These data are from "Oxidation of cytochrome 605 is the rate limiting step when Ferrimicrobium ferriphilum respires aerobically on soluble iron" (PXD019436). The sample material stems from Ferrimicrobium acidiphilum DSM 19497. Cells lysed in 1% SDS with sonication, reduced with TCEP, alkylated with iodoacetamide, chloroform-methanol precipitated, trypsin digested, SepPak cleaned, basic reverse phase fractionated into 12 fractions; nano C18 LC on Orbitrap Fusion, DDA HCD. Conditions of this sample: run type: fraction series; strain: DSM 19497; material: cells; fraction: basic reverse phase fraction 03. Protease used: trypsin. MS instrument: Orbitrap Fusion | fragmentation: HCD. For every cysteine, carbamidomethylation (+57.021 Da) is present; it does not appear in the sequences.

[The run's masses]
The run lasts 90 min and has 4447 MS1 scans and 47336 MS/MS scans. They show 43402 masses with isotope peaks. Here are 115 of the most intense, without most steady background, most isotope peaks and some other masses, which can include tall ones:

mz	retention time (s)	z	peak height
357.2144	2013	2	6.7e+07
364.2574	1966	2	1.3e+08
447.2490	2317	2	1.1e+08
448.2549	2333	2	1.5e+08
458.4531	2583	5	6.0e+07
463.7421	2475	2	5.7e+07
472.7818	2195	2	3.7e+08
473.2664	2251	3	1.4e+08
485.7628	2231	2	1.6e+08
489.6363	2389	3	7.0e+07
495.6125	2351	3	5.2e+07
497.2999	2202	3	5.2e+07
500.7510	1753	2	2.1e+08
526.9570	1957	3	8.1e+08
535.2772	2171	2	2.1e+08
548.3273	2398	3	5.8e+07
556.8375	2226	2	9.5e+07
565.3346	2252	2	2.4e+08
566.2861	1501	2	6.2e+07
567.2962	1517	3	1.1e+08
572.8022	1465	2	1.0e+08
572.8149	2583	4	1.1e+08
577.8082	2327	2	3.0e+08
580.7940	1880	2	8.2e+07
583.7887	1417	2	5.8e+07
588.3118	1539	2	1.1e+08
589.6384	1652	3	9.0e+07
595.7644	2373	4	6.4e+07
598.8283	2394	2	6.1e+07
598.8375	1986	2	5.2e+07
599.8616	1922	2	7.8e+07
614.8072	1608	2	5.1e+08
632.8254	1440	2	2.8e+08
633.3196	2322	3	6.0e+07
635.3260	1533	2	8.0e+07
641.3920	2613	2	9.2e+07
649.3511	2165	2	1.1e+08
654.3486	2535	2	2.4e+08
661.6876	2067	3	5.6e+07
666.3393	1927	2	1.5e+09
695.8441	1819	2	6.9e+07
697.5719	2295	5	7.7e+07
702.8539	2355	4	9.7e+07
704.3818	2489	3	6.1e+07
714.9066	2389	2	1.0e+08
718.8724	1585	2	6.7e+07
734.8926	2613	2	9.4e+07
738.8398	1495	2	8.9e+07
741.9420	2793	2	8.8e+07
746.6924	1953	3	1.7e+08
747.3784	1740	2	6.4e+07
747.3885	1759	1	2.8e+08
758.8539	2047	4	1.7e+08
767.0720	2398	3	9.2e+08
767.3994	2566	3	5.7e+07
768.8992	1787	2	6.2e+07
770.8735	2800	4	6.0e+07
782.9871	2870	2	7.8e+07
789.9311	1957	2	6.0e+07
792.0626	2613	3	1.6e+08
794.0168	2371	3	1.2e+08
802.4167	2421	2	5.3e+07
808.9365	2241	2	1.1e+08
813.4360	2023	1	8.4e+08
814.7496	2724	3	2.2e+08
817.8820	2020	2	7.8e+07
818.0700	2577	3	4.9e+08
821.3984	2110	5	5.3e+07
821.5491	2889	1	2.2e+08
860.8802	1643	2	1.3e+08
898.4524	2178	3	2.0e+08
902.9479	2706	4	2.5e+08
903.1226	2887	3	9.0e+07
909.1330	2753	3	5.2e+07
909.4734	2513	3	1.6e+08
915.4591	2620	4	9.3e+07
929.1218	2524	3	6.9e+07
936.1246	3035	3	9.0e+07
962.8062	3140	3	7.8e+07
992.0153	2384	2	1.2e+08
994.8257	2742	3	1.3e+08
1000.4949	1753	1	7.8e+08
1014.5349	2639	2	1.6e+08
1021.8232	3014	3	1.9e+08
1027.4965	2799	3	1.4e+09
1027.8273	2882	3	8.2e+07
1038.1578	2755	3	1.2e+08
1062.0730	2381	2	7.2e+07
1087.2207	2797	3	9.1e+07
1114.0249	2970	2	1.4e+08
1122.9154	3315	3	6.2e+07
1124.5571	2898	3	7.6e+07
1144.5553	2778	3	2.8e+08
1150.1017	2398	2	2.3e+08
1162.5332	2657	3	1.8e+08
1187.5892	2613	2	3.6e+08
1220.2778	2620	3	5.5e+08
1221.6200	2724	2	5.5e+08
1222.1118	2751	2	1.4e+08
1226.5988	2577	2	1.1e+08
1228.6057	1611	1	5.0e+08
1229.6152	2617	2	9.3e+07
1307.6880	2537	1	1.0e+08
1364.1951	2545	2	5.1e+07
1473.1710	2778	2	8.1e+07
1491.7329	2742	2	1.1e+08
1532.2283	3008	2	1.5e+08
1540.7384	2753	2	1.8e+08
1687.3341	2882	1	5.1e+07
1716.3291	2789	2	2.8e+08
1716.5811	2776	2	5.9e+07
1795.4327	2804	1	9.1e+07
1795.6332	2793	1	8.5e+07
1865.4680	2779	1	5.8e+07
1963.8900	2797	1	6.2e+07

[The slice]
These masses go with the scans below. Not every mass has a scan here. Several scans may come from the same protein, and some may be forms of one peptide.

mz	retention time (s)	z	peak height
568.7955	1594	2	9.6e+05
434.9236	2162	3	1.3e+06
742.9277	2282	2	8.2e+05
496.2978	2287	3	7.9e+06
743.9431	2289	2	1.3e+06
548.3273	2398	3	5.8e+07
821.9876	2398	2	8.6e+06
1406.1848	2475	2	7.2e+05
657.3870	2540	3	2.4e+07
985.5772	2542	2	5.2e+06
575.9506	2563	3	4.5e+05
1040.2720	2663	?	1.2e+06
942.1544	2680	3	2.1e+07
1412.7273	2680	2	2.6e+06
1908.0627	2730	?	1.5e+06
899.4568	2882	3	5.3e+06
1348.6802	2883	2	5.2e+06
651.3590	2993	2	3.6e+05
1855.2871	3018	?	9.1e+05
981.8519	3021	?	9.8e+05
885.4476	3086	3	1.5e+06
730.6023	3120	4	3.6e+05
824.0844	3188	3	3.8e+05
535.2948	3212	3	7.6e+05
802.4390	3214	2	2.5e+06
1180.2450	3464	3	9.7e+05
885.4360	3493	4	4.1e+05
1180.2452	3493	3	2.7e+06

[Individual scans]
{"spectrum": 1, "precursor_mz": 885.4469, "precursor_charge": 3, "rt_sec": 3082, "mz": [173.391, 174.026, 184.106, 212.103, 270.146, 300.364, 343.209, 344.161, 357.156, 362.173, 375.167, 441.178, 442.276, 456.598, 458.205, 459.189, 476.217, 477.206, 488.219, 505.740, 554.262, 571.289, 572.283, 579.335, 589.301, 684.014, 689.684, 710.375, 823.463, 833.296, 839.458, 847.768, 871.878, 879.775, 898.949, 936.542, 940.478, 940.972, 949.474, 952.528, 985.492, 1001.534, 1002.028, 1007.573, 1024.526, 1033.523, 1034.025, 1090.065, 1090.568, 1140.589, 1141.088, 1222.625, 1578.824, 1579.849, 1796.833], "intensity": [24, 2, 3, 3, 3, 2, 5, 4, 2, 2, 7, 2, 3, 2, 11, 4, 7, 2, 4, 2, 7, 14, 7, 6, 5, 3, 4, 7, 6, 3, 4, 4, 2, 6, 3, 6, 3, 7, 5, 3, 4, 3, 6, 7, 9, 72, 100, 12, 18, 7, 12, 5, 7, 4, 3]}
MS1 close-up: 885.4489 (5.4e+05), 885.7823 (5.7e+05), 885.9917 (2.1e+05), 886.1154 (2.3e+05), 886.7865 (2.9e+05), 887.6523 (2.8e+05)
Suggested sequence: NPYTLPATW[+31.9898]DDDLLAILMHVRPA, 90%
Protein: Oligopeptide-binding protein AppA (appA2, A0A0D8FSY8)
Annotated peaks: 184.106 = a2, 212.103 = b2, 270.146 = int PAT, 343.209 = y3, 344.161 = int PYT-H2O, 357.156 = b3-H2O, 362.173 = int PYT, 375.167 = b3, 442.276 = y4, 458.205 = b4-H2O, 459.189 = b4-NH3, 476.217 = b4, 571.289 = b5-H2O, 579.335 = y5, 589.301 = b5, 710.375 = y6, 823.463 = y7, 879.775 = p-NH3+++, 898.949 = y15++, 936.542 = y8, 940.478 = y16-H2O++, 940.972 = y16-NH3++, 949.474 = y16++, 1007.573 = y9, 1024.526 = y18-H2O++, 1033.523 = y18++, 1034.025 = y18++ iso1, 1090.065 = y19++, 1090.568 = y19++ iso1, 1140.589 = y20++, 1141.088 = y20++ iso1, 1578.824 = y14

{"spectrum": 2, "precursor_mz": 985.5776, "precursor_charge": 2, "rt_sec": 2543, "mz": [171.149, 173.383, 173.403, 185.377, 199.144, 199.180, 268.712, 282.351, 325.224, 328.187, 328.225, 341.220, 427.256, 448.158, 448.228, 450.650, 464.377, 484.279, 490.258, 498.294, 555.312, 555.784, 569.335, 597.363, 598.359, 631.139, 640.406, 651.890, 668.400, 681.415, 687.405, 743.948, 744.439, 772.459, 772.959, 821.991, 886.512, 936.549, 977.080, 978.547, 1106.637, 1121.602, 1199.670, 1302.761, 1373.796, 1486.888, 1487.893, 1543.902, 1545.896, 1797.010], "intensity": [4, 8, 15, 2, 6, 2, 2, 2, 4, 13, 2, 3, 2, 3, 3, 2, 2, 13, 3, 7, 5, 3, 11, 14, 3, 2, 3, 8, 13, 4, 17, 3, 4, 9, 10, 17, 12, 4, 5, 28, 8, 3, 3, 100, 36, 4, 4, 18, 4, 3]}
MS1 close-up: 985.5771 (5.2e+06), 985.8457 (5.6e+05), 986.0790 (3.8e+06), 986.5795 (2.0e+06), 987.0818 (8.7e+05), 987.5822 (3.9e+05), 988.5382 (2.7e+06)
Suggested sequence: VVEVGIAPVKPAEFVIFR, 99%
Protein: Phage tail sheath protein (FEAC_28460, A0A0D8FR14)
Annotated peaks: 171.149 = a2, 199.144 = b2, 325.224 = int PVK, 328.187 = b3, 341.220 = int VGIA, 427.256 = b4, 484.279 = b5, 597.363 = b6, 640.406 = a7, 651.890 = y11++, 668.400 = b7, 681.415 = y5, 687.405 = y12++, 743.948 = y13++, 772.459 = y14++, 772.959 = y14++ iso1, 821.991 = y15++, 886.512 = y16++, 977.080 = p-NH3++, 978.547 = y8, 1106.637 = y9, 1302.761 = y11, 1373.796 = y12, 1486.888 = y13, 1487.893 = y13 iso1, 1543.902 = y14

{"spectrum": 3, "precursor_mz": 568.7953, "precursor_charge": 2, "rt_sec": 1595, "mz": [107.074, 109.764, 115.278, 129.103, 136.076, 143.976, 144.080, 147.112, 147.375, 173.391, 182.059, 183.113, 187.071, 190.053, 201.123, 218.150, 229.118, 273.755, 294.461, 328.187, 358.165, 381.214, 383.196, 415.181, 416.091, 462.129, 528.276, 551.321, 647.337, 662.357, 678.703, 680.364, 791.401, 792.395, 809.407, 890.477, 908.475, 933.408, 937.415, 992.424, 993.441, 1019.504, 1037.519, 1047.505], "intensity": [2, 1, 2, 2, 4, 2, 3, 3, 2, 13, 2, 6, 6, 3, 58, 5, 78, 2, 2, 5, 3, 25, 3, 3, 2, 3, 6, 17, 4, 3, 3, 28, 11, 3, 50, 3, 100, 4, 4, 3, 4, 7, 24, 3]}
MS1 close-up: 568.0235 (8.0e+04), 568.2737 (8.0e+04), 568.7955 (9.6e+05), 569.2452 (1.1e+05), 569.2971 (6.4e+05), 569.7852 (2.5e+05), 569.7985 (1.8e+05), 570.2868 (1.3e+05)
Suggested sequence: VEVEEGIYAK, 99%
Protein: Cysteine synthase (cysK, A0A0D8FVF2)
Annotated peaks: 129.103 = y1-H2O, 136.076 = imm. Y, 147.112 = y1, 187.071 = int EG, 201.123 = a2, 218.150 = y2, 229.118 = b2, 328.187 = b3, 381.214 = y3, 415.181 = int VEEG, 551.321 = y5, 662.357 = y6-H2O, 680.364 = y6, 791.401 = y7-H2O, 809.407 = y7, 908.475 = y8, 1019.504 = y9-H2O, 1037.519 = y9

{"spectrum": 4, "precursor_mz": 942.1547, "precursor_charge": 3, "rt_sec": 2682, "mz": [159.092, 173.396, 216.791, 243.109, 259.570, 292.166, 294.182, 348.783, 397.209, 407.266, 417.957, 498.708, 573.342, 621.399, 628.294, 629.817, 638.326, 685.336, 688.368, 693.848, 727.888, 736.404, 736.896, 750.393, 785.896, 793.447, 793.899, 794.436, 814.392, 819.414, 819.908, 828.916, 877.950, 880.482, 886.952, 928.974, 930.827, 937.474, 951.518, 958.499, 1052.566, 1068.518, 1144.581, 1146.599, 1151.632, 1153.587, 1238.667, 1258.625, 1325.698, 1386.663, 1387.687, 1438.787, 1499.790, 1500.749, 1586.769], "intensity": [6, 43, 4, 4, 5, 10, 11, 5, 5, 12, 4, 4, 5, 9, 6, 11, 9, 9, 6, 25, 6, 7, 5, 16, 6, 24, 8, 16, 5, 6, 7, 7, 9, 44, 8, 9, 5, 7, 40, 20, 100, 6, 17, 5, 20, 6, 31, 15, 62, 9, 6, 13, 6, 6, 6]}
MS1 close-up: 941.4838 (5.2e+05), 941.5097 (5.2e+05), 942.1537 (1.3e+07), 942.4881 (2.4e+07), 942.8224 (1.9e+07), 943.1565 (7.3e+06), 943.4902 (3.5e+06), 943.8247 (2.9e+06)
Suggested sequence: KYPALDGGGVWNQLSSVTASGDTIIFK, 99%
Protein: Oligopeptide-binding protein AppA (appA2, A0A0D8FSY8)
Annotated peaks: 159.092 = imm. W, 243.109 = int NQ, 292.166 = b2, 294.182 = y2, 397.209 = int PALD, 407.266 = y3, 573.342 = b5, 621.399 = y5, 629.817 = b12++, 685.336 = b13-NH3++, 688.368 = b6, 693.848 = b13++, 750.393 = b14++, 793.447 = y7, 793.899 = b15++, 877.950 = b17-H2O++, 880.482 = y8, 886.952 = b17++, 928.974 = b18-NH3++, 937.474 = b18++, 951.518 = y9, 958.499 = b10, 1052.566 = y10, 1144.581 = b11, 1151.632 = y11, 1238.667 = y12, 1258.625 = b12, 1325.698 = y13, 1438.787 = y14

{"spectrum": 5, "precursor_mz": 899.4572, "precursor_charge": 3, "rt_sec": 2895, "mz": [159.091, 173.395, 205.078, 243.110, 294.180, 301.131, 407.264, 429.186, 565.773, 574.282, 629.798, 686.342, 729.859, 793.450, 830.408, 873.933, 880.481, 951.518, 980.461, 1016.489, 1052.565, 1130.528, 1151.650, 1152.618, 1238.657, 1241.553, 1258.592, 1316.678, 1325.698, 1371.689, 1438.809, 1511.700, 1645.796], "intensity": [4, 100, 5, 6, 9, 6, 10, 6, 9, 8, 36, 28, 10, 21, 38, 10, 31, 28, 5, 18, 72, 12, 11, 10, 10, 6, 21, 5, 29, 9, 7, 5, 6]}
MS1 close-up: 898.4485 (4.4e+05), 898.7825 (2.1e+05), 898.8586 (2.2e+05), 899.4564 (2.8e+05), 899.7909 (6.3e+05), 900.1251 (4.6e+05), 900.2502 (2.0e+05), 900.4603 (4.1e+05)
Compared with scan 4, the neutral mass is about 128.09 Da lighter. Recurring here: that scan's y2, y3, y7, y8, y9, y10, y12 and y13. Shifted by that mass: scan 4's b10 to 830.408 (b9 here), b11 to 1016.489 (b10 here), b12 to 1130.528 (b11 here).
Suggested sequence: YPALDGGGVWNQLSSVTASGDTIIFK, 90% or PYALDGGGVWNQLSSVTASGDTIIFK, 10%
The peaks leave doubt about the order of one residue pair.
Protein: Oligopeptide-binding protein AppA (appA2, A0A0D8FSY8)
Annotated peaks for the first candidate: 159.091 = imm. W, 243.110 = b2-H2O, 294.180 = y2, 301.131 = int WN, 407.264 = y3, 429.186 = int WNQ, 793.450 = y7, 830.408 = b9, 880.481 = y8, 951.518 = y9, 1016.489 = b10, 1052.565 = y10, 1130.528 = b11, 1238.657 = y12, 1241.553 = b12-NH3, 1258.592 = b12, 1325.698 = y13, 1371.689 = b13

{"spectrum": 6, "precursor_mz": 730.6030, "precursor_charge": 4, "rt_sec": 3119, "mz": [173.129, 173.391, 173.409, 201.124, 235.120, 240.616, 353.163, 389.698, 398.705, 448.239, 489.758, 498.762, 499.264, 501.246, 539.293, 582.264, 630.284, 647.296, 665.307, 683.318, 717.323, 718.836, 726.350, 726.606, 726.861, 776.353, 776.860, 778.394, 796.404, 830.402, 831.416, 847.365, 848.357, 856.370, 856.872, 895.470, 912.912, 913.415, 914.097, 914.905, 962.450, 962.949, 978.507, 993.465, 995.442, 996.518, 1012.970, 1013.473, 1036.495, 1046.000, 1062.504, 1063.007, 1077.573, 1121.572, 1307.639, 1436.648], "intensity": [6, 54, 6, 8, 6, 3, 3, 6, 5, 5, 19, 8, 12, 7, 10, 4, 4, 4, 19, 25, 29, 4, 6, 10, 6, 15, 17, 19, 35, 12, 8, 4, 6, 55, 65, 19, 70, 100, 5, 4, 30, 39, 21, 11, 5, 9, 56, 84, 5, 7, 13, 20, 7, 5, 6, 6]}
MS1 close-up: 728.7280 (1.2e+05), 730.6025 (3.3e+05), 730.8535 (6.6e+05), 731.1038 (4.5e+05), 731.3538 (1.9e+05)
Suggested sequence: HPEFATIVTVLCDEGEKYLSEYYR, 99%
Protein: Cysteine synthase (cysK, A0A0D8FVF2)
Annotated peaks: 173.129 = int VT-CO, 201.124 = int VT, 235.120 = b2, 389.698 = b7-H2O++, 398.705 = b7++, 448.239 = b8++, 489.758 = b9-H2O++, 498.762 = b9++, 501.246 = y3, 539.293 = b10-H2O++, 582.264 = b5, 630.284 = y4, 665.307 = b6-H2O, 683.318 = b6, 717.323 = y5, 718.836 = y11++, 726.350 = p-NH3++++, 726.606 = p-NH3++++ iso1, 726.861 = p-NH3++++ iso2, 776.353 = y12++, 776.860 = y12++ iso1, 778.394 = b7-H2O, 796.404 = b7, 830.402 = y6, 847.365 = y13-H2O++, 856.370 = y13++, 856.872 = y13++ iso1, 895.470 = b8, 912.912 = y14++, 913.415 = y14++ iso1, 962.450 = y15++, 962.949 = y15++ iso1, 978.507 = b9-H2O, 993.465 = y7, 996.518 = b9, 1012.970 = y16++, 1013.473 = y16++ iso1, 1036.495 = b18-H2O++, 1062.504 = y17++, 1063.007 = y17++ iso1, 1077.573 = b10-H2O, 1121.572 = y8, 1307.639 = y10

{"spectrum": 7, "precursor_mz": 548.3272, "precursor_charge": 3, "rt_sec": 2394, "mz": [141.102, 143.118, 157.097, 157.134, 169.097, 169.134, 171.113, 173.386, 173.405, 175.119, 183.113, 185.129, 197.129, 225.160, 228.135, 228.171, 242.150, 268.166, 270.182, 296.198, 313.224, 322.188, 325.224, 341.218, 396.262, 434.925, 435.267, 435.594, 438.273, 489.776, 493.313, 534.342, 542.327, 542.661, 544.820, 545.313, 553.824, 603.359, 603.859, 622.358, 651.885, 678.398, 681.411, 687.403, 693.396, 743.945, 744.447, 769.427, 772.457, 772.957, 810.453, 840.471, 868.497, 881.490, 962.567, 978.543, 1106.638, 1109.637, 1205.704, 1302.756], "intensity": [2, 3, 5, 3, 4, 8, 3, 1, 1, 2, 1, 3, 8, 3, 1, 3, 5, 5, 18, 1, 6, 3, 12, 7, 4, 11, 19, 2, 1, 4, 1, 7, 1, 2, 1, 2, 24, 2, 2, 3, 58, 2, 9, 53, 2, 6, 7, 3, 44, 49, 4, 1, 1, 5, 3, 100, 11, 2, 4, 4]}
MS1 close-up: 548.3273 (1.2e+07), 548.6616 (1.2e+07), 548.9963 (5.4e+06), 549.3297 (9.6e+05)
Compared with scan 2, this peptide measures about 327.18 Da lighter. Recurring here: scan 2's y5, y8, y9, y11, y11++, y12++, y13++ and y14++. Moved by the same mass: that scan's b5 to 157.097 (b2 here), b6 to 270.182 (b3 here), b7 to 341.218 (b4 here).
Suggested sequence: VGIAPVKPAEFVIFR, 99%
Protein: Phage tail sheath protein (FEAC_28460, A0A0D8FR14)
Annotated peaks: 141.102 = int AP-CO, 143.118 = int GI-CO, 157.097 = b2, 157.134 = int IA-CO, 169.097 = int AP, 169.134 = int PV-CO, 171.113 = int GI, 175.119 = y1, 185.129 = int IA, 197.129 = int PV, 228.171 = int VK, 242.150 = int GIA, 268.166 = int APV, 270.182 = b3, 313.224 = a4, 322.188 = y2, 325.224 = int PVK, 341.218 = b4, 396.262 = int APVK, 438.273 = b5, 489.776 = y8++, 493.313 = int PVKPA, 534.342 = y4, 542.327 = p-H2O+++, 542.661 = p-H2O+++ iso1, 544.820 = y9-H2O++, 545.313 = y9-NH3++, 553.824 = y9++, 603.359 = y10++, 603.859 = y10++ iso1, 622.358 = int PVKPAE, 651.885 = y11++, 678.398 = y12-H2O++, 681.411 = y5, 687.403 = y12++, 743.945 = y13++, 744.447 = y13++ iso1, 772.457 = y14++, 772.957 = y14++ iso1, 810.453 = y6, 881.490 = y7, 962.567 = b10, 978.543 = y8, 1106.638 = y9, 1109.637 = b11, 1205.704 = y10, 1302.756 = y11

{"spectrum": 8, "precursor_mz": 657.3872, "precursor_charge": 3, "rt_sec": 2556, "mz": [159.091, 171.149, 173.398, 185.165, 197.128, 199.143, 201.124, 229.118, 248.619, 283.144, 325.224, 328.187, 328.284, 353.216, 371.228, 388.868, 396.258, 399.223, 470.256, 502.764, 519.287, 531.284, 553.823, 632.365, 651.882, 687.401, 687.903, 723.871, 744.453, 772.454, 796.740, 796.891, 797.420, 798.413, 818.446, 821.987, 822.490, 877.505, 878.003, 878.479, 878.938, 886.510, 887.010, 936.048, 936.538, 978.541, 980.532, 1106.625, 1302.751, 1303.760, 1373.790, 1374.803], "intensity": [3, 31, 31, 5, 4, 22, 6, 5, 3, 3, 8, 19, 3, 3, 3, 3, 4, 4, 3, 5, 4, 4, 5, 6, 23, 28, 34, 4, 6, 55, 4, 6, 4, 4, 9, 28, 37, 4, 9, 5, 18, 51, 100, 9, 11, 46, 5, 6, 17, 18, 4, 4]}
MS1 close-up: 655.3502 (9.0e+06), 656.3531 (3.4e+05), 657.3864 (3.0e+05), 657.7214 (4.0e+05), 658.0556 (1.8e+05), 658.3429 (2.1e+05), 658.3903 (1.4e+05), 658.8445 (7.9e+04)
Same neutral mass as scan 2, at another charge and at about the same time. Shared peaks include that scan's y8, y11, y11++, y12, y12++, y14++, y15++ and y16++.
Suggested sequence: VVEVGIAPVKPAEFVIFR, 90%
Protein: Phage tail sheath protein (FEAC_28460, A0A0D8FR14)
Annotated peaks: 171.149 = a2, 197.128 = int PV, 199.143 = b2, 201.124 = int VE-CO, 229.118 = int VE, 325.224 = int PVK, 328.187 = b3, 396.258 = int APVK, 399.223 = int EVGI, 553.823 = y9++, 651.882 = y11++, 687.401 = y12++, 687.903 = y12++ iso1, 772.454 = y14++, 821.987 = y15++, 822.490 = y15++ iso1, 877.505 = y16-H2O++, 878.003 = y16-NH3++, 886.510 = y16++, 887.010 = y16++ iso1, 936.048 = y17++, 978.541 = y8, 1302.751 = y11, 1303.760 = y11 iso1, 1373.790 = y12, 1374.803 = y12 iso1

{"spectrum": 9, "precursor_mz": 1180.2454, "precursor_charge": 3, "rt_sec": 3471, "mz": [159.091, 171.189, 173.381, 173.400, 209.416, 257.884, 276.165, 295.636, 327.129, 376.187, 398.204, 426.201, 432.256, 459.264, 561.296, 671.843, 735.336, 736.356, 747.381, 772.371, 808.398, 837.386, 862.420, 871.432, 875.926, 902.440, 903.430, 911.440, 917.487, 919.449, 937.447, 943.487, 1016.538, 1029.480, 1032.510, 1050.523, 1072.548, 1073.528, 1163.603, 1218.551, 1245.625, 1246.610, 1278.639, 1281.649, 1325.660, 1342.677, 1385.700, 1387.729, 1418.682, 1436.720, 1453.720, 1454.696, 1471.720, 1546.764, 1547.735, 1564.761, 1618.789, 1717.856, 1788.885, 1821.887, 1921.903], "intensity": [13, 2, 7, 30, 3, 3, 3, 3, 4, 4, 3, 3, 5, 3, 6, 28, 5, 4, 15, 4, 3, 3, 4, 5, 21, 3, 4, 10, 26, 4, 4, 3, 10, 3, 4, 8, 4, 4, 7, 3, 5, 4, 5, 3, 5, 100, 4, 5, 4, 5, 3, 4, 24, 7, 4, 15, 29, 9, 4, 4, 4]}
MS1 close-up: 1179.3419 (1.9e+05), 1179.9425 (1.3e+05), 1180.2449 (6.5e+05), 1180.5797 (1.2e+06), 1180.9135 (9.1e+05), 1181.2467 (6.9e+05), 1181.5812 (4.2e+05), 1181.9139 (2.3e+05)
Suggested sequence: LFN[+0.9840]MVETTILDGTQWAVFEPNDVGLWEGVTR, 95%
Protein: Phage tail sheath protein (FEAC_28460, A0A0D8FR14)
Annotated peaks: 159.091 = imm. W, 276.165 = y2, 327.129 = int PND, 376.187 = b3, 426.201 = int PNDV, 432.256 = y4, 561.296 = y5, 671.843 = y12++, 735.336 = b6, 736.356 = y13++, 747.381 = y6, 917.487 = y8, 937.447 = b8, 1016.538 = y9, 1032.510 = b9-H2O, 1050.523 = b9, 1163.603 = b10, 1245.625 = y11, 1278.639 = b11, 1325.660 = y12-NH3, 1342.677 = y12, 1418.682 = b13-H2O, 1436.720 = b13, 1453.720 = y13-H2O, 1454.696 = y13-NH3, 1471.720 = y13, 1546.764 = b14-H2O, 1547.735 = b14-NH3, 1564.761 = b14, 1618.789 = y14, 1717.856 = y15, 1788.885 = y16, 1821.887 = b16

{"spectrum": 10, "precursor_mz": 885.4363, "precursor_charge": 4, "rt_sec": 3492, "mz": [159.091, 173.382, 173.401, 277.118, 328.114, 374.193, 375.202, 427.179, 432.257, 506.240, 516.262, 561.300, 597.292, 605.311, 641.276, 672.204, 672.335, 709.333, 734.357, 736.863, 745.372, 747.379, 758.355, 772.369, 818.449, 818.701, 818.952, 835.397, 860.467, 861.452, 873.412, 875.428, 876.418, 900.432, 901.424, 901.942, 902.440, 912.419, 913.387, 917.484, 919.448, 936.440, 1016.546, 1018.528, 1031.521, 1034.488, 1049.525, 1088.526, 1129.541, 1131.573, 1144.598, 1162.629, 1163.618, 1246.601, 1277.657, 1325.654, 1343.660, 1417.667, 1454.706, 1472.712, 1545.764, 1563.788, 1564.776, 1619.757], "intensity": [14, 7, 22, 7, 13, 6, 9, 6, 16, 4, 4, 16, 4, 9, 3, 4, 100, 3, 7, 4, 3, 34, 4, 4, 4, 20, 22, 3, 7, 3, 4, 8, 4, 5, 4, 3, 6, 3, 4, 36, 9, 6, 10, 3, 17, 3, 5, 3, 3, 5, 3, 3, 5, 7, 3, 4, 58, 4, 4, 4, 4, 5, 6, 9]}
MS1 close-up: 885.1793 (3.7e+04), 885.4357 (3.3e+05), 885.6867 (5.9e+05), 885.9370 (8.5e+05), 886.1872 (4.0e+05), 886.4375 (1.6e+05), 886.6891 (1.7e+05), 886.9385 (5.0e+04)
Same neutral mass as scan 9, in a different charge state and at about the same time. A modification may sit on another residue here, which would move the fragments between the two sites. Recurring here: that scan's y4, y5, y6, y8 and y9.
Suggested sequence: LFNMVETTILDGTQWAVFEPN[+0.9840]DVGLWEGVTR, 99%
Protein: Phage tail sheath protein (FEAC_28460, A0A0D8FR14)
Annotated peaks: 159.091 = imm. W, 277.118 = int FE, 328.114 = int PN[+0.9840]D, 374.193 = y6++, 375.202 = b3, 427.179 = int PN[+0.9840]DV, 432.257 = y4, 506.240 = b4, 561.300 = y5, 597.292 = int PN[+0.9840]DVGL, 605.311 = b5, 672.335 = y12++, 734.357 = b6, 736.863 = y13++, 747.379 = y6, 835.397 = b7, 860.467 = y7, 917.484 = y8, 936.440 = b8, 1016.546 = y9, 1031.521 = b9-H2O, 1049.525 = b9, 1131.573 = y10, 1144.598 = b10-H2O, 1162.629 = b10, 1246.601 = y11, 1277.657 = b11, 1325.654 = y12-H2O, 1343.660 = y12, 1454.706 = y13-H2O, 1472.712 = y13, 1545.764 = b14-H2O, 1563.788 = b14, 1619.757 = y14

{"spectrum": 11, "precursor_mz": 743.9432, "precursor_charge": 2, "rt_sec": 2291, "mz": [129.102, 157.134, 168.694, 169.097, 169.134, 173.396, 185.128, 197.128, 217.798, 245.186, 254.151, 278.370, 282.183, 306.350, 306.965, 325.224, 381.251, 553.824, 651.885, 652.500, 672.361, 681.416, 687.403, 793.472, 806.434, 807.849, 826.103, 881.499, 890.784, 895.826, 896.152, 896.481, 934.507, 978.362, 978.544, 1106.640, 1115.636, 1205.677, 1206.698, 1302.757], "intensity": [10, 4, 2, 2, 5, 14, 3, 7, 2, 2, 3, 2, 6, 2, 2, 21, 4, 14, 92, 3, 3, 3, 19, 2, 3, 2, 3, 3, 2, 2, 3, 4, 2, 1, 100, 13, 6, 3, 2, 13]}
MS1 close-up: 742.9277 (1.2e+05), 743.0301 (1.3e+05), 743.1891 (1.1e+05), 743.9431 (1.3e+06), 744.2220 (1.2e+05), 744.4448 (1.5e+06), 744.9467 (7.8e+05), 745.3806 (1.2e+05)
Relative to scan 7, this peptide measures about 156.09 Da lighter. The peaks in common include scan 7's y5, y7, y8, y9, y9++, y11, y11++ and y12++. Shifted by that mass: scan 7's b4 to 185.128 (b2 here), b5 to 282.183 (b3 here).
Suggested sequence: IAPVKPAEFVIFR, 99%
Protein: Phage tail sheath protein (FEAC_28460, A0A0D8FR14)
Annotated peaks: 157.134 = a2, 169.097 = int AP, 169.134 = int PV-CO, 185.128 = b2, 197.128 = int PV, 282.183 = b3, 325.224 = int PVK, 381.251 = b4, 553.824 = y9++, 651.885 = y11++, 681.416 = y5, 687.403 = y12++, 881.499 = y7, 978.544 = y8, 1106.640 = y9, 1302.757 = y11

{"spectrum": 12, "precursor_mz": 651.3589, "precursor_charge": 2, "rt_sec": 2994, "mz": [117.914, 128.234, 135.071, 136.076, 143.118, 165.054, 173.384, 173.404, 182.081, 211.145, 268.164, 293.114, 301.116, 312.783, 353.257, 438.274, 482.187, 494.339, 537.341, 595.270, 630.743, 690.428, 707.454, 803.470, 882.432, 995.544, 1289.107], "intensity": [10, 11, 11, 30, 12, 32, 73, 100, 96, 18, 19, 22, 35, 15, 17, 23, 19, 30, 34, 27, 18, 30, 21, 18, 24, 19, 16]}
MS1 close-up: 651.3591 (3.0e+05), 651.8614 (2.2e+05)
Suggested sequence: GLPLLNVINGEY, 90%
Protein: Hydroxypyruvate reductase (FEAC_28300, A0A0D8FQ46)
Annotated peaks: 136.076 = imm. Y, 143.118 = a2, 182.081 = y1, 268.164 = b3, 293.114 = y2-H2O, 301.116 = int NGE, 438.274 = int PLLN, 482.187 = y4, 494.339 = b5, 537.341 = int PLLNV, 595.270 = y5, 690.428 = b7-NH3, 707.454 = b7

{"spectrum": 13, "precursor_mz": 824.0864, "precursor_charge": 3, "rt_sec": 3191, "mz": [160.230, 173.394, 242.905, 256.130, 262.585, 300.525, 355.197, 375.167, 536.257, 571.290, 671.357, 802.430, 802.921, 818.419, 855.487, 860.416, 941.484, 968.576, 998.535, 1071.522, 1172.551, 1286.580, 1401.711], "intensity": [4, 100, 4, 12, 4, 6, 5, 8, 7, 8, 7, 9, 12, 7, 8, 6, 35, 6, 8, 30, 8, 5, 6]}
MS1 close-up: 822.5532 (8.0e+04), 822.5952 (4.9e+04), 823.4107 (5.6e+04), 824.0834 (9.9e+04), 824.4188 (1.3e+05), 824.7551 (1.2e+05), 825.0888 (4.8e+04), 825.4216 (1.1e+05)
Suggested sequence: NPYTLPATWDDDLLAILM[+15.9949]HVR, 85%
Protein: Oligopeptide-binding protein AppA (appA2, A0A0D8FSY8)
Annotated peaks: 375.167 = b3, 571.290 = b5-H2O, 671.357 = y5, 818.419 = p-NH3+++, 855.487 = y7, 941.484 = y16++, 968.576 = y8

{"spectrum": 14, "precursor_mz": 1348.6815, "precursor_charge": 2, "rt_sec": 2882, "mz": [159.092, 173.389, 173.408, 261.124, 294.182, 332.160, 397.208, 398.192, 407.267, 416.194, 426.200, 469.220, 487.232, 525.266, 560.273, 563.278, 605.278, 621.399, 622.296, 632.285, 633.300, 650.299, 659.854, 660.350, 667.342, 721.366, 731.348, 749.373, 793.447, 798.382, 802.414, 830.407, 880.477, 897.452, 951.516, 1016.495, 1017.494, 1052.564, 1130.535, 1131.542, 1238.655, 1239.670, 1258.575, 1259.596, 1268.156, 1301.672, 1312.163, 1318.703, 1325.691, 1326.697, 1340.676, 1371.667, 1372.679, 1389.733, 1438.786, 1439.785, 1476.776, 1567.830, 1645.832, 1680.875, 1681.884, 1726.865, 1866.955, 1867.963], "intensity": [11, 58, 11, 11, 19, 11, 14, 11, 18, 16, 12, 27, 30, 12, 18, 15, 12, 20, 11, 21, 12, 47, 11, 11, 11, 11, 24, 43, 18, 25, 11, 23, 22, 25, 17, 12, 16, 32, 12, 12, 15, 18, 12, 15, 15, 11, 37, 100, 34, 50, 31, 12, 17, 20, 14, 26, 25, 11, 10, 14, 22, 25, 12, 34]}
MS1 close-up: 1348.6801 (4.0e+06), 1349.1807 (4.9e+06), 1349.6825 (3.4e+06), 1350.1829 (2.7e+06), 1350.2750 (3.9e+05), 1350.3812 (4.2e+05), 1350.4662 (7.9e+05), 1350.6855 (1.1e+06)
The same neutral mass as scan 5, at another charge and at about the same time. The peaks in common include that scan's y2, y3, y7, y8, y9, y10, y12 and y13.
Suggested sequence: YPALDGGGVWNQLSSVTASGDTIIFK, 99%
Protein: Oligopeptide-binding protein AppA (appA2, A0A0D8FSY8)
Annotated peaks: 159.092 = imm. W, 261.124 = b2, 294.182 = y2, 332.160 = b3, 397.208 = int PALD, 407.267 = y3, 560.273 = b5, 621.399 = y5, 731.348 = b8, 793.447 = y7, 802.414 = a9, 830.407 = b9, 880.477 = y8, 951.516 = y9, 1016.495 = b10, 1052.564 = y10, 1130.535 = b11, 1131.542 = b11 iso1, 1238.655 = y12, 1258.575 = b12, 1325.691 = y13, 1326.697 = y13 iso1, 1371.667 = b13, 1372.679 = b13 iso1, 1438.786 = y14, 1680.875 = y16, 1681.884 = y16 iso1, 1866.955 = y17

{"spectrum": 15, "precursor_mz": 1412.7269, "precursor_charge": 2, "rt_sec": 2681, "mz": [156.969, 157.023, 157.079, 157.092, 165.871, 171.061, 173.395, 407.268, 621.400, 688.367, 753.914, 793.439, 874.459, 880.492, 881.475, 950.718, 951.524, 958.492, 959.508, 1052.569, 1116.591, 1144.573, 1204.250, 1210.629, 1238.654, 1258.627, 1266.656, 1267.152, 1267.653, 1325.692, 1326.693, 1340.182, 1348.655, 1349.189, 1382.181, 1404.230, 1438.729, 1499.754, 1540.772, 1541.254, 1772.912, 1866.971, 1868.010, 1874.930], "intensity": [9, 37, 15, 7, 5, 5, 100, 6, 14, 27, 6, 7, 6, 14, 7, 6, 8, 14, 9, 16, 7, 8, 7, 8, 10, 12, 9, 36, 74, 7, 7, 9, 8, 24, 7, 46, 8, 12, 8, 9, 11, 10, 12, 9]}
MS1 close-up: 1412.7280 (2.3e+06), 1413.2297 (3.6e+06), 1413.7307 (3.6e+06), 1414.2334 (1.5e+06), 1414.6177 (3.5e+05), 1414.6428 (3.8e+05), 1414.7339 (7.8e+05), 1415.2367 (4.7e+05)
Same neutral mass as scan 4, at another charge and at about the same time. Shared peaks include scan 4's y3, y5, y7, y8, y9, y10, y12 and y13.
Suggested sequence: KYPALDGGGVWNQLSSVTASGDTIIFK, 99%
Protein: Oligopeptide-binding protein AppA (appA2, A0A0D8FSY8)
Annotated peaks: 407.268 = y3, 621.400 = y5, 688.367 = b6, 793.439 = y7, 880.492 = y8, 951.524 = y9, 958.492 = b10, 1052.569 = y10, 1116.591 = a11, 1144.573 = b11, 1238.654 = y12, 1258.627 = b12, 1267.152 = y25++, 1267.653 = y25++ iso1, 1325.692 = y13, 1326.693 = y13 iso1, 1340.182 = y26-NH3++, 1404.230 = p-NH3++, 1499.754 = b14, 1772.912 = b17, 1866.971 = y17

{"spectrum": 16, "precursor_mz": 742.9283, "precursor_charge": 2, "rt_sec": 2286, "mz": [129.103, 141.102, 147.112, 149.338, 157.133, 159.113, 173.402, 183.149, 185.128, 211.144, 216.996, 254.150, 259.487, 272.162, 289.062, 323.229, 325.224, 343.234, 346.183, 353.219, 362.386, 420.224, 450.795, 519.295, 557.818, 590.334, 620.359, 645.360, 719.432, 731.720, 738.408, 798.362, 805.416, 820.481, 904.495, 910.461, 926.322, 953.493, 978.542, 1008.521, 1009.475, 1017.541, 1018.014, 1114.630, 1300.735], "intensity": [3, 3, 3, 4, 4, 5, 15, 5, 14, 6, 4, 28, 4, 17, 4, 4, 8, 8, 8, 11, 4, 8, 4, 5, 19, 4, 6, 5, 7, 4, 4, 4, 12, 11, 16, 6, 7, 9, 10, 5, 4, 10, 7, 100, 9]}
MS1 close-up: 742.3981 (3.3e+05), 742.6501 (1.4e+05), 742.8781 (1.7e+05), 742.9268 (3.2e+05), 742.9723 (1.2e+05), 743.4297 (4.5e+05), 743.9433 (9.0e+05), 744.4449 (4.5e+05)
Suggested sequence: LASVPIVSQAVWSK, 99%
Protein: Oligopeptide-binding protein AppA (appA2, A0A0D8FSY8)
Annotated peaks: 129.103 = y1-H2O, 147.112 = y1, 157.133 = a2, 183.149 = int PI-CO, 185.128 = b2, 211.144 = int PI, 254.150 = b3-H2O, 272.162 = b3, 353.219 = b4-H2O, 420.224 = y3, 519.295 = y4, 557.818 = y10++, 590.334 = y5, 805.416 = y7, 904.495 = y8, 1114.630 = y10, 1300.735 = y12

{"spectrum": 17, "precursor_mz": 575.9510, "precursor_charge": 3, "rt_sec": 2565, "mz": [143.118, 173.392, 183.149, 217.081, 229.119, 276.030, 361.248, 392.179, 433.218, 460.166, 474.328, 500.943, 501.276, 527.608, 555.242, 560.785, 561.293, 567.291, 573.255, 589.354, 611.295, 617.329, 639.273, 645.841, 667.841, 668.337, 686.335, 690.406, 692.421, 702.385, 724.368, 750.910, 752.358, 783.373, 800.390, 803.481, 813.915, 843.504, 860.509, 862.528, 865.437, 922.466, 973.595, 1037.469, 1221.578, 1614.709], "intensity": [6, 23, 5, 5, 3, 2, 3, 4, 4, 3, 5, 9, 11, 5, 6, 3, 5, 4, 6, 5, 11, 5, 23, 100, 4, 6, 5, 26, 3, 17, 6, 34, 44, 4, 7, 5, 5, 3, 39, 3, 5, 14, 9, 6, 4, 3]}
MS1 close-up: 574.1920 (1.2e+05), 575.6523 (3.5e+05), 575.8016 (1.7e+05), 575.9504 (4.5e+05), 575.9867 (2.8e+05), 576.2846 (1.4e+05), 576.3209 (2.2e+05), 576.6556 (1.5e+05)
Suggested sequence: LDYLALGDWHGFYR, 65%
Protein: Nuclease SbcCD subunit D (FEAC_26500, A0A0D8FTP4), if the peptide is right
Annotated peaks: 229.119 = b2, 392.179 = b3, 611.295 = y10++, 667.841 = y11++, 668.337 = y11++ iso1, 1037.469 = y8, 1221.578 = y10

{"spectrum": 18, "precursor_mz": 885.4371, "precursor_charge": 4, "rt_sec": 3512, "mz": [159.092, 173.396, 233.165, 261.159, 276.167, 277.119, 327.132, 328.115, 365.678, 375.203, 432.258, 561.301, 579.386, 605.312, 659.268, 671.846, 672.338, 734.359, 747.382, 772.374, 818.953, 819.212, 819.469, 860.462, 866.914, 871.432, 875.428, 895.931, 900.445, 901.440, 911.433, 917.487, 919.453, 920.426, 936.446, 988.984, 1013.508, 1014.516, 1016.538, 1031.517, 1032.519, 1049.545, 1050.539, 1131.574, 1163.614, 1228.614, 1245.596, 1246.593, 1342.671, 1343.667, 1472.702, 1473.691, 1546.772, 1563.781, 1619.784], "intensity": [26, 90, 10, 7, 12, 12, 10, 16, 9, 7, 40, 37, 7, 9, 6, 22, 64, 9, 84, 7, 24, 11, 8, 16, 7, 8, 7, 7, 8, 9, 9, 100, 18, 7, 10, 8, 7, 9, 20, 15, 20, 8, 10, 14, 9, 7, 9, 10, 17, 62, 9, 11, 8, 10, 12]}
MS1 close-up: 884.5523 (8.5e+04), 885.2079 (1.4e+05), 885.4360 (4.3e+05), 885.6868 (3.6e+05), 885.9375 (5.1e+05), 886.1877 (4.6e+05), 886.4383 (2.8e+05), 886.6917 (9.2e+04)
The same precursor as scan 10 and at about the same time. Recurring here: that scan's y8, y9, y10, y11, y12, y12++, y13 and y14.
Suggested sequence: LFNMVETTILDGTQWAVFEPN[+0.9840]DVGLWEGVTR, 95%
Protein: Phage tail sheath protein (FEAC_28460, A0A0D8FR14)
Annotated peaks: 159.092 = imm. W, 233.165 = a2, 261.159 = b2, 276.167 = y2, 277.119 = int FE, 328.115 = int PN[+0.9840]D, 365.678 = y6-NH3++, 375.203 = b3, 432.258 = y4, 561.301 = y5, 605.312 = b5, 672.338 = y12++, 734.359 = b6, 747.382 = y6, 860.462 = y7, 900.445 = y8-NH3, 917.487 = y8, 936.446 = b8, 1016.538 = y9, 1031.517 = b9-H2O, 1032.519 = b9-NH3, 1049.545 = b9, 1050.539 = b9 iso1, 1131.574 = y10, 1228.614 = y11-H2O, 1245.596 = y22++, 1246.593 = y11, 1343.667 = y12, 1472.702 = y13, 1546.772 = b14-NH3, 1563.781 = b14, 1619.784 = y14

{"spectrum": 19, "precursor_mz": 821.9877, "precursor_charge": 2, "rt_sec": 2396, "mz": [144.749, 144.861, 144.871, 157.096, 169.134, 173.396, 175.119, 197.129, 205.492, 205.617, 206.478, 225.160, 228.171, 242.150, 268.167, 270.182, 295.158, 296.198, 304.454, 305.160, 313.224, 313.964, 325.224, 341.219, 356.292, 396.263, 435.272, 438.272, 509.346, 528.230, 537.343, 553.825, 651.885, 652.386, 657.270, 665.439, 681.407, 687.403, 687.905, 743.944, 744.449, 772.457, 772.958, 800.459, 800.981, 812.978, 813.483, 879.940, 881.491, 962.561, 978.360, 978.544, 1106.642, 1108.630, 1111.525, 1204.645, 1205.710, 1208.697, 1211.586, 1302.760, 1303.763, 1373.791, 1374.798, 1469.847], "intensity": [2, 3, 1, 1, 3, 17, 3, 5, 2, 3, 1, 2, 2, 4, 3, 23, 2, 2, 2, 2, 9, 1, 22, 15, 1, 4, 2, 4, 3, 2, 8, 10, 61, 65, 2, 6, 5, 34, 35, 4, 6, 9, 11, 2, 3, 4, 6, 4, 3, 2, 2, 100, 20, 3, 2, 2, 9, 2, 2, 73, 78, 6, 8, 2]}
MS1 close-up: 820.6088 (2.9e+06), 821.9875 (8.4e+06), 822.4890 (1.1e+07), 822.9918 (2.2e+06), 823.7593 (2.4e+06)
The same neutral mass as scan 7, at another charge and at about the same time. Shared peaks include scan 7's y9, y9++, y10, y11, y11++, y12++, y13++ and y14++.
Suggested sequence: VGIAPVKPAEFVIFR, 99%
Protein: Phage tail sheath protein (FEAC_28460, A0A0D8FR14)
Annotated peaks: 157.096 = b2, 169.134 = int PV-CO, 175.119 = y1, 197.129 = int PV, 228.171 = int VK, 242.150 = int GIA, 268.167 = int APV, 270.182 = b3, 305.160 = y2-NH3, 313.224 = a4, 325.224 = int PVK, 341.219 = b4, 396.263 = int APVK, 435.272 = y3, 438.272 = b5, 509.346 = a6, 537.343 = b6, 553.825 = y9++, 651.885 = y11++, 652.386 = b13-H2O++, 665.439 = b7, 681.407 = y5, 687.403 = y12++, 687.905 = y12++ iso1, 743.944 = y13++, 744.449 = y13++ iso1, 772.457 = y14++, 772.958 = y14++ iso1, 812.978 = p-H2O++, 813.483 = p-NH3++, 881.491 = y7, 962.561 = b10, 978.544 = y8, 1106.642 = y9, 1205.710 = y10, 1208.697 = b12, 1302.760 = y11, 1303.763 = b13-H2O, 1373.791 = y12, 1374.798 = y12 iso1, 1469.847 = y13-NH3

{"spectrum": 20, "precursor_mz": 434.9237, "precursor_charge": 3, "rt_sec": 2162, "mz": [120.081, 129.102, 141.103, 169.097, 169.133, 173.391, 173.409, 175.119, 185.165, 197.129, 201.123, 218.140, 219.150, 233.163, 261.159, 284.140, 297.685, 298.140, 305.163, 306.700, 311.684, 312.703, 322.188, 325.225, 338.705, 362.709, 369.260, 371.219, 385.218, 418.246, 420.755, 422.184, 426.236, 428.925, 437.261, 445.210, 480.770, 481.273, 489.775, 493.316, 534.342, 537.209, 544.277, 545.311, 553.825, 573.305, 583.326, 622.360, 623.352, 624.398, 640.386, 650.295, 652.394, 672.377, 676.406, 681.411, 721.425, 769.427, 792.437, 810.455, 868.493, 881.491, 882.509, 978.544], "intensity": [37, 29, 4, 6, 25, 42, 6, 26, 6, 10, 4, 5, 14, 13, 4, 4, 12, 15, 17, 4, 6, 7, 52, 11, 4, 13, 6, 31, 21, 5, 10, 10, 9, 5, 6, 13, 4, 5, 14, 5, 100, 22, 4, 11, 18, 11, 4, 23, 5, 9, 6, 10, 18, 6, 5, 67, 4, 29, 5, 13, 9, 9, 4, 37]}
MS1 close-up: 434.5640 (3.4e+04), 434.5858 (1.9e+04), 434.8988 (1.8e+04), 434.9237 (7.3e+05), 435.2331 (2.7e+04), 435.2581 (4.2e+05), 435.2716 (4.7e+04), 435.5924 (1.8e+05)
Against scan 11, this peptide measures about 184.12 Da lighter. The peaks in common include scan 11's y5, y7, y8 and y9++. Moved by the same mass: that scan's b4 to 197.129 (b2 here).
Suggested sequence: PVKPAEFVIFR, 99%
Protein: Phage tail sheath protein (FEAC_28460, A0A0D8FR14)
Annotated peaks: 120.081 = imm. F, 141.103 = int PA-CO, 169.097 = int PA, 169.133 = a2, 175.119 = y1, 197.129 = b2, 218.140 = y3++, 261.159 = int IF, 298.140 = int PAE, 305.163 = y2-NH3, 311.684 = b6++, 322.188 = y2, 325.225 = b3, 385.218 = b7++, 418.246 = y3-NH3, 426.236 = b8-NH3++, 428.925 = p-H2O+++, 445.210 = int PAEF, 480.770 = y8-H2O++, 481.273 = y8-H2O++ iso1, 489.775 = y8++, 493.316 = b5, 534.342 = y4, 544.277 = int PAEFV, 545.311 = y9-NH3++, 553.825 = y9++, 622.360 = b6, 681.411 = y5, 769.427 = b7, 792.437 = y6-H2O, 810.455 = y6, 868.493 = b8, 881.491 = y7, 978.544 = y8

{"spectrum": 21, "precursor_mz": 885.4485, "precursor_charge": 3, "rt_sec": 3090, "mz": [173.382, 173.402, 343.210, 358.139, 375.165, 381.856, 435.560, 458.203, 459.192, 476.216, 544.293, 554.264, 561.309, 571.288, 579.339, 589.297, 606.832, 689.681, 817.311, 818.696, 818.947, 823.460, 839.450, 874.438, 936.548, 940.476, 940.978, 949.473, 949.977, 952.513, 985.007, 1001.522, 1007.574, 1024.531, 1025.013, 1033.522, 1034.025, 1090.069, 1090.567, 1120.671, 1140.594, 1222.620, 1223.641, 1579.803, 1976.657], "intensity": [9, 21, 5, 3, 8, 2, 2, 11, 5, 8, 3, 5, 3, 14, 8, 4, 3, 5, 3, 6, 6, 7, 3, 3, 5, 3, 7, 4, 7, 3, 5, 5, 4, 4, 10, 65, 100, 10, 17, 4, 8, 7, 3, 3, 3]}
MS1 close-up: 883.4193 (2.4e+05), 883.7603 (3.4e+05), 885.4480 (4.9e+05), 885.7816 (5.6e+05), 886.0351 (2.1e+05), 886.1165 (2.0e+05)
Same precursor as scan 1 and at about the same time. Shared peaks include that scan's y5, y7, y8, y9, y16++, y18++, y19++ and y20++.
Suggested sequence: NPYTLPATW[+31.9898]DDDLLAILMHVRPA, 80%
Protein: Oligopeptide-binding protein AppA (appA2, A0A0D8FSY8), if the peptide is right
Annotated peaks: 343.210 = y3, 358.139 = b3-NH3, 375.165 = b3, 458.203 = b4-H2O, 459.192 = b4-NH3, 476.216 = b4, 571.288 = b5-H2O, 579.339 = y5, 589.297 = b5, 823.460 = y7, 936.548 = y8, 940.476 = y16-H2O++, 940.978 = y16-NH3++, 949.473 = y16++, 949.977 = y16++ iso1, 985.007 = y17++, 1007.574 = y9, 1024.531 = y18-H2O++, 1025.013 = y18-NH3++, 1033.522 = y18++, 1034.025 = y18++ iso1, 1090.069 = y19++, 1090.567 = y19++ iso1, 1120.671 = y10, 1140.594 = y20++

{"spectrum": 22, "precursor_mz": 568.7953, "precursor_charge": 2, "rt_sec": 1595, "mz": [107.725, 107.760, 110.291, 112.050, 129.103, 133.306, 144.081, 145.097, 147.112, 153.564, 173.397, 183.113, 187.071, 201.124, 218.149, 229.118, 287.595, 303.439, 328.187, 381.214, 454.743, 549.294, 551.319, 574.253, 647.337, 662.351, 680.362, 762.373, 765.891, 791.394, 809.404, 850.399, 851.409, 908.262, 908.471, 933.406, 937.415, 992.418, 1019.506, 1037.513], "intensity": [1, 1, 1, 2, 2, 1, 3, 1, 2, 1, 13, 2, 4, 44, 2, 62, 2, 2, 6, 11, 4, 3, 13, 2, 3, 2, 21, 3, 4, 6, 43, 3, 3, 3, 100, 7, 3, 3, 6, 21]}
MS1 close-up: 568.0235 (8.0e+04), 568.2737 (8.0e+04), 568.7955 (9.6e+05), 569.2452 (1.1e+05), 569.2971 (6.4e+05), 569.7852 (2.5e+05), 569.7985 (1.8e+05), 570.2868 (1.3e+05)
The same precursor as scan 3 and at about the same time. The peaks in common include that scan's y1, y2, y3, y5, y6, y7, y8 and y9.
Suggested sequence: VEVEEGIYAK, 99%
Protein: Cysteine synthase (cysK, A0A0D8FVF2)
Annotated peaks: 129.103 = y1-H2O, 147.112 = y1, 187.071 = int EG, 201.124 = a2, 218.149 = y2, 229.118 = b2, 328.187 = b3, 381.214 = y3, 454.743 = y8++, 551.319 = y5, 662.351 = y6-H2O, 680.362 = y6, 791.394 = y7-H2O, 809.404 = y7, 908.471 = y8, 1019.506 = y9-H2O, 1037.513 = y9

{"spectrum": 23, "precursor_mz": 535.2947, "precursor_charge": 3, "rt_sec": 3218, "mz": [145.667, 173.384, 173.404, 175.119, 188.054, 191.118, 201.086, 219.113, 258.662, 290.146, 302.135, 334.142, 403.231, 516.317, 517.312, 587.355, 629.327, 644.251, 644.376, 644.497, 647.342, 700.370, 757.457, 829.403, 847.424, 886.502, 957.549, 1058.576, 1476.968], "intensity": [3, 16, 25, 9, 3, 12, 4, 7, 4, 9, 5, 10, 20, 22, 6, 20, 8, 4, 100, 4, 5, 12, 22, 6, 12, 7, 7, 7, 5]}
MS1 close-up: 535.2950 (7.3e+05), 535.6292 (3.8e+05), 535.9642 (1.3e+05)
Suggested sequence: AFDVLTAEIGALLDR, 99%
Protein: Uncharacterized protein (FEAC_16920, A0A0D8FWH5)
Annotated peaks: 175.119 = y1, 191.118 = a2, 201.086 = int AE, 219.113 = b2, 258.662 = y4++, 290.146 = y2, 302.135 = int TAE, 334.142 = b3, 403.231 = y3, 516.317 = y4, 587.355 = y5, 629.327 = b6-H2O, 644.376 = y6, 647.342 = b6, 700.370 = b7-H2O, 757.457 = y7, 829.403 = b8-H2O, 847.424 = b8, 886.502 = y8, 957.549 = y9, 1058.576 = y10

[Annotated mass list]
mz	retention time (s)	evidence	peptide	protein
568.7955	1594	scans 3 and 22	VEVEEGIYAK	cysK
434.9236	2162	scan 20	PVKPAEFVIFR	Phage tail sheath protein (A0A0D8FR14)
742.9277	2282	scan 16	LASVPIVSQAVWSK	appA2
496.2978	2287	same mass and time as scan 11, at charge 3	IAPVKPAEFVIFR	Phage tail sheath protein (A0A0D8FR14)
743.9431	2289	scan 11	IAPVKPAEFVIFR	Phage tail sheath protein (A0A0D8FR14)
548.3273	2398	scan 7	VGIAPVKPAEFVIFR	Phage tail sheath protein (A0A0D8FR14)
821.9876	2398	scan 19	VGIAPVKPAEFVIFR	Phage tail sheath protein (A0A0D8FR14)
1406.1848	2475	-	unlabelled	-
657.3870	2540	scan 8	VVEVGIAPVKPAEFVIFR	Phage tail sheath protein (A0A0D8FR14)
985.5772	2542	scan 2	VVEVGIAPVKPAEFVIFR	Phage tail sheath protein (A0A0D8FR14)
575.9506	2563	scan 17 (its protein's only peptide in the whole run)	LDYLALGDWHGFYR (uncertain)	Nuclease SbcCD subunit D (A0A0D8FTP4), if the peptide is right (rests on one peptide)
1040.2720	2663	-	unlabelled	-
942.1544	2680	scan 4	KYPALDGGGVWNQLSSVTASGDTIIFK	appA2
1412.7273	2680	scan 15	KYPALDGGGVWNQLSSVTASGDTIIFK	appA2
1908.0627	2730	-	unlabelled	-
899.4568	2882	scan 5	YPALDGGGVWNQLSSVTASGDTIIFK	appA2
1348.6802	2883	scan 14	YPALDGGGVWNQLSSVTASGDTIIFK	appA2
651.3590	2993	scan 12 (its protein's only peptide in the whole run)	GLPLLNVINGEY	Hydroxypyruvate reductase (A0A0D8FQ46) (rests on one peptide)
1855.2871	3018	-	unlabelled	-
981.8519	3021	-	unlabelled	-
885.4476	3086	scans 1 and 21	NPYTLPATW[+31.9898]DDDLLAILMHVRPA	appA2
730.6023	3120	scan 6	HPEFATIVTVLCDEGEKYLSEYYR	cysK
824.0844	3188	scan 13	NPYTLPATWDDDLLAILM[+15.9949]HVR	appA2
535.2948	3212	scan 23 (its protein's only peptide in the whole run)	AFDVLTAEIGALLDR	Uncharacterized protein (A0A0D8FWH5) (rests on one peptide)
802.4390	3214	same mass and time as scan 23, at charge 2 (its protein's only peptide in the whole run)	AFDVLTAEIGALLDR	Uncharacterized protein (A0A0D8FWH5) (rests on one peptide)
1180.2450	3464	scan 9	LFN[+0.9840]MVETTILDGTQWAVFEPNDVGLWEGVTR	Phage tail sheath protein (A0A0D8FR14)
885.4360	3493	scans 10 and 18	LFNMVETTILDGTQWAVFEPN[+0.9840]DVGLWEGVTR	Phage tail sheath protein (A0A0D8FR14)
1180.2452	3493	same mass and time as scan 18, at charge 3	LFNMVETTILDGTQWAVFEPN[+0.9840]DVGLWEGVTR	Phage tail sheath protein (A0A0D8FR14)

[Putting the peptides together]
- Scans 1, 4, 5, 13, 14, 15 and 16: 5 peptides of Oligopeptide-binding protein AppA (appA2, A0A0D8FSY8). These scans cover residues 142-168, 180-193 and 542-564 of its 564 residues. Scan 21 may belong here too.
- Scans 2, 7, 8, 9, 10, 11, 18, 19 and 20: 5 peptides of Phage tail sheath protein (FEAC_28460, A0A0D8FR14). These scans cover residues 421-451 and 495-512 of its 521 residues.
- Scans 3, 6 and 22: 2 peptides of Cysteine synthase (cysK, A0A0D8FVF2). These scans cover residues 19-28 and 277-300 of its 306 residues.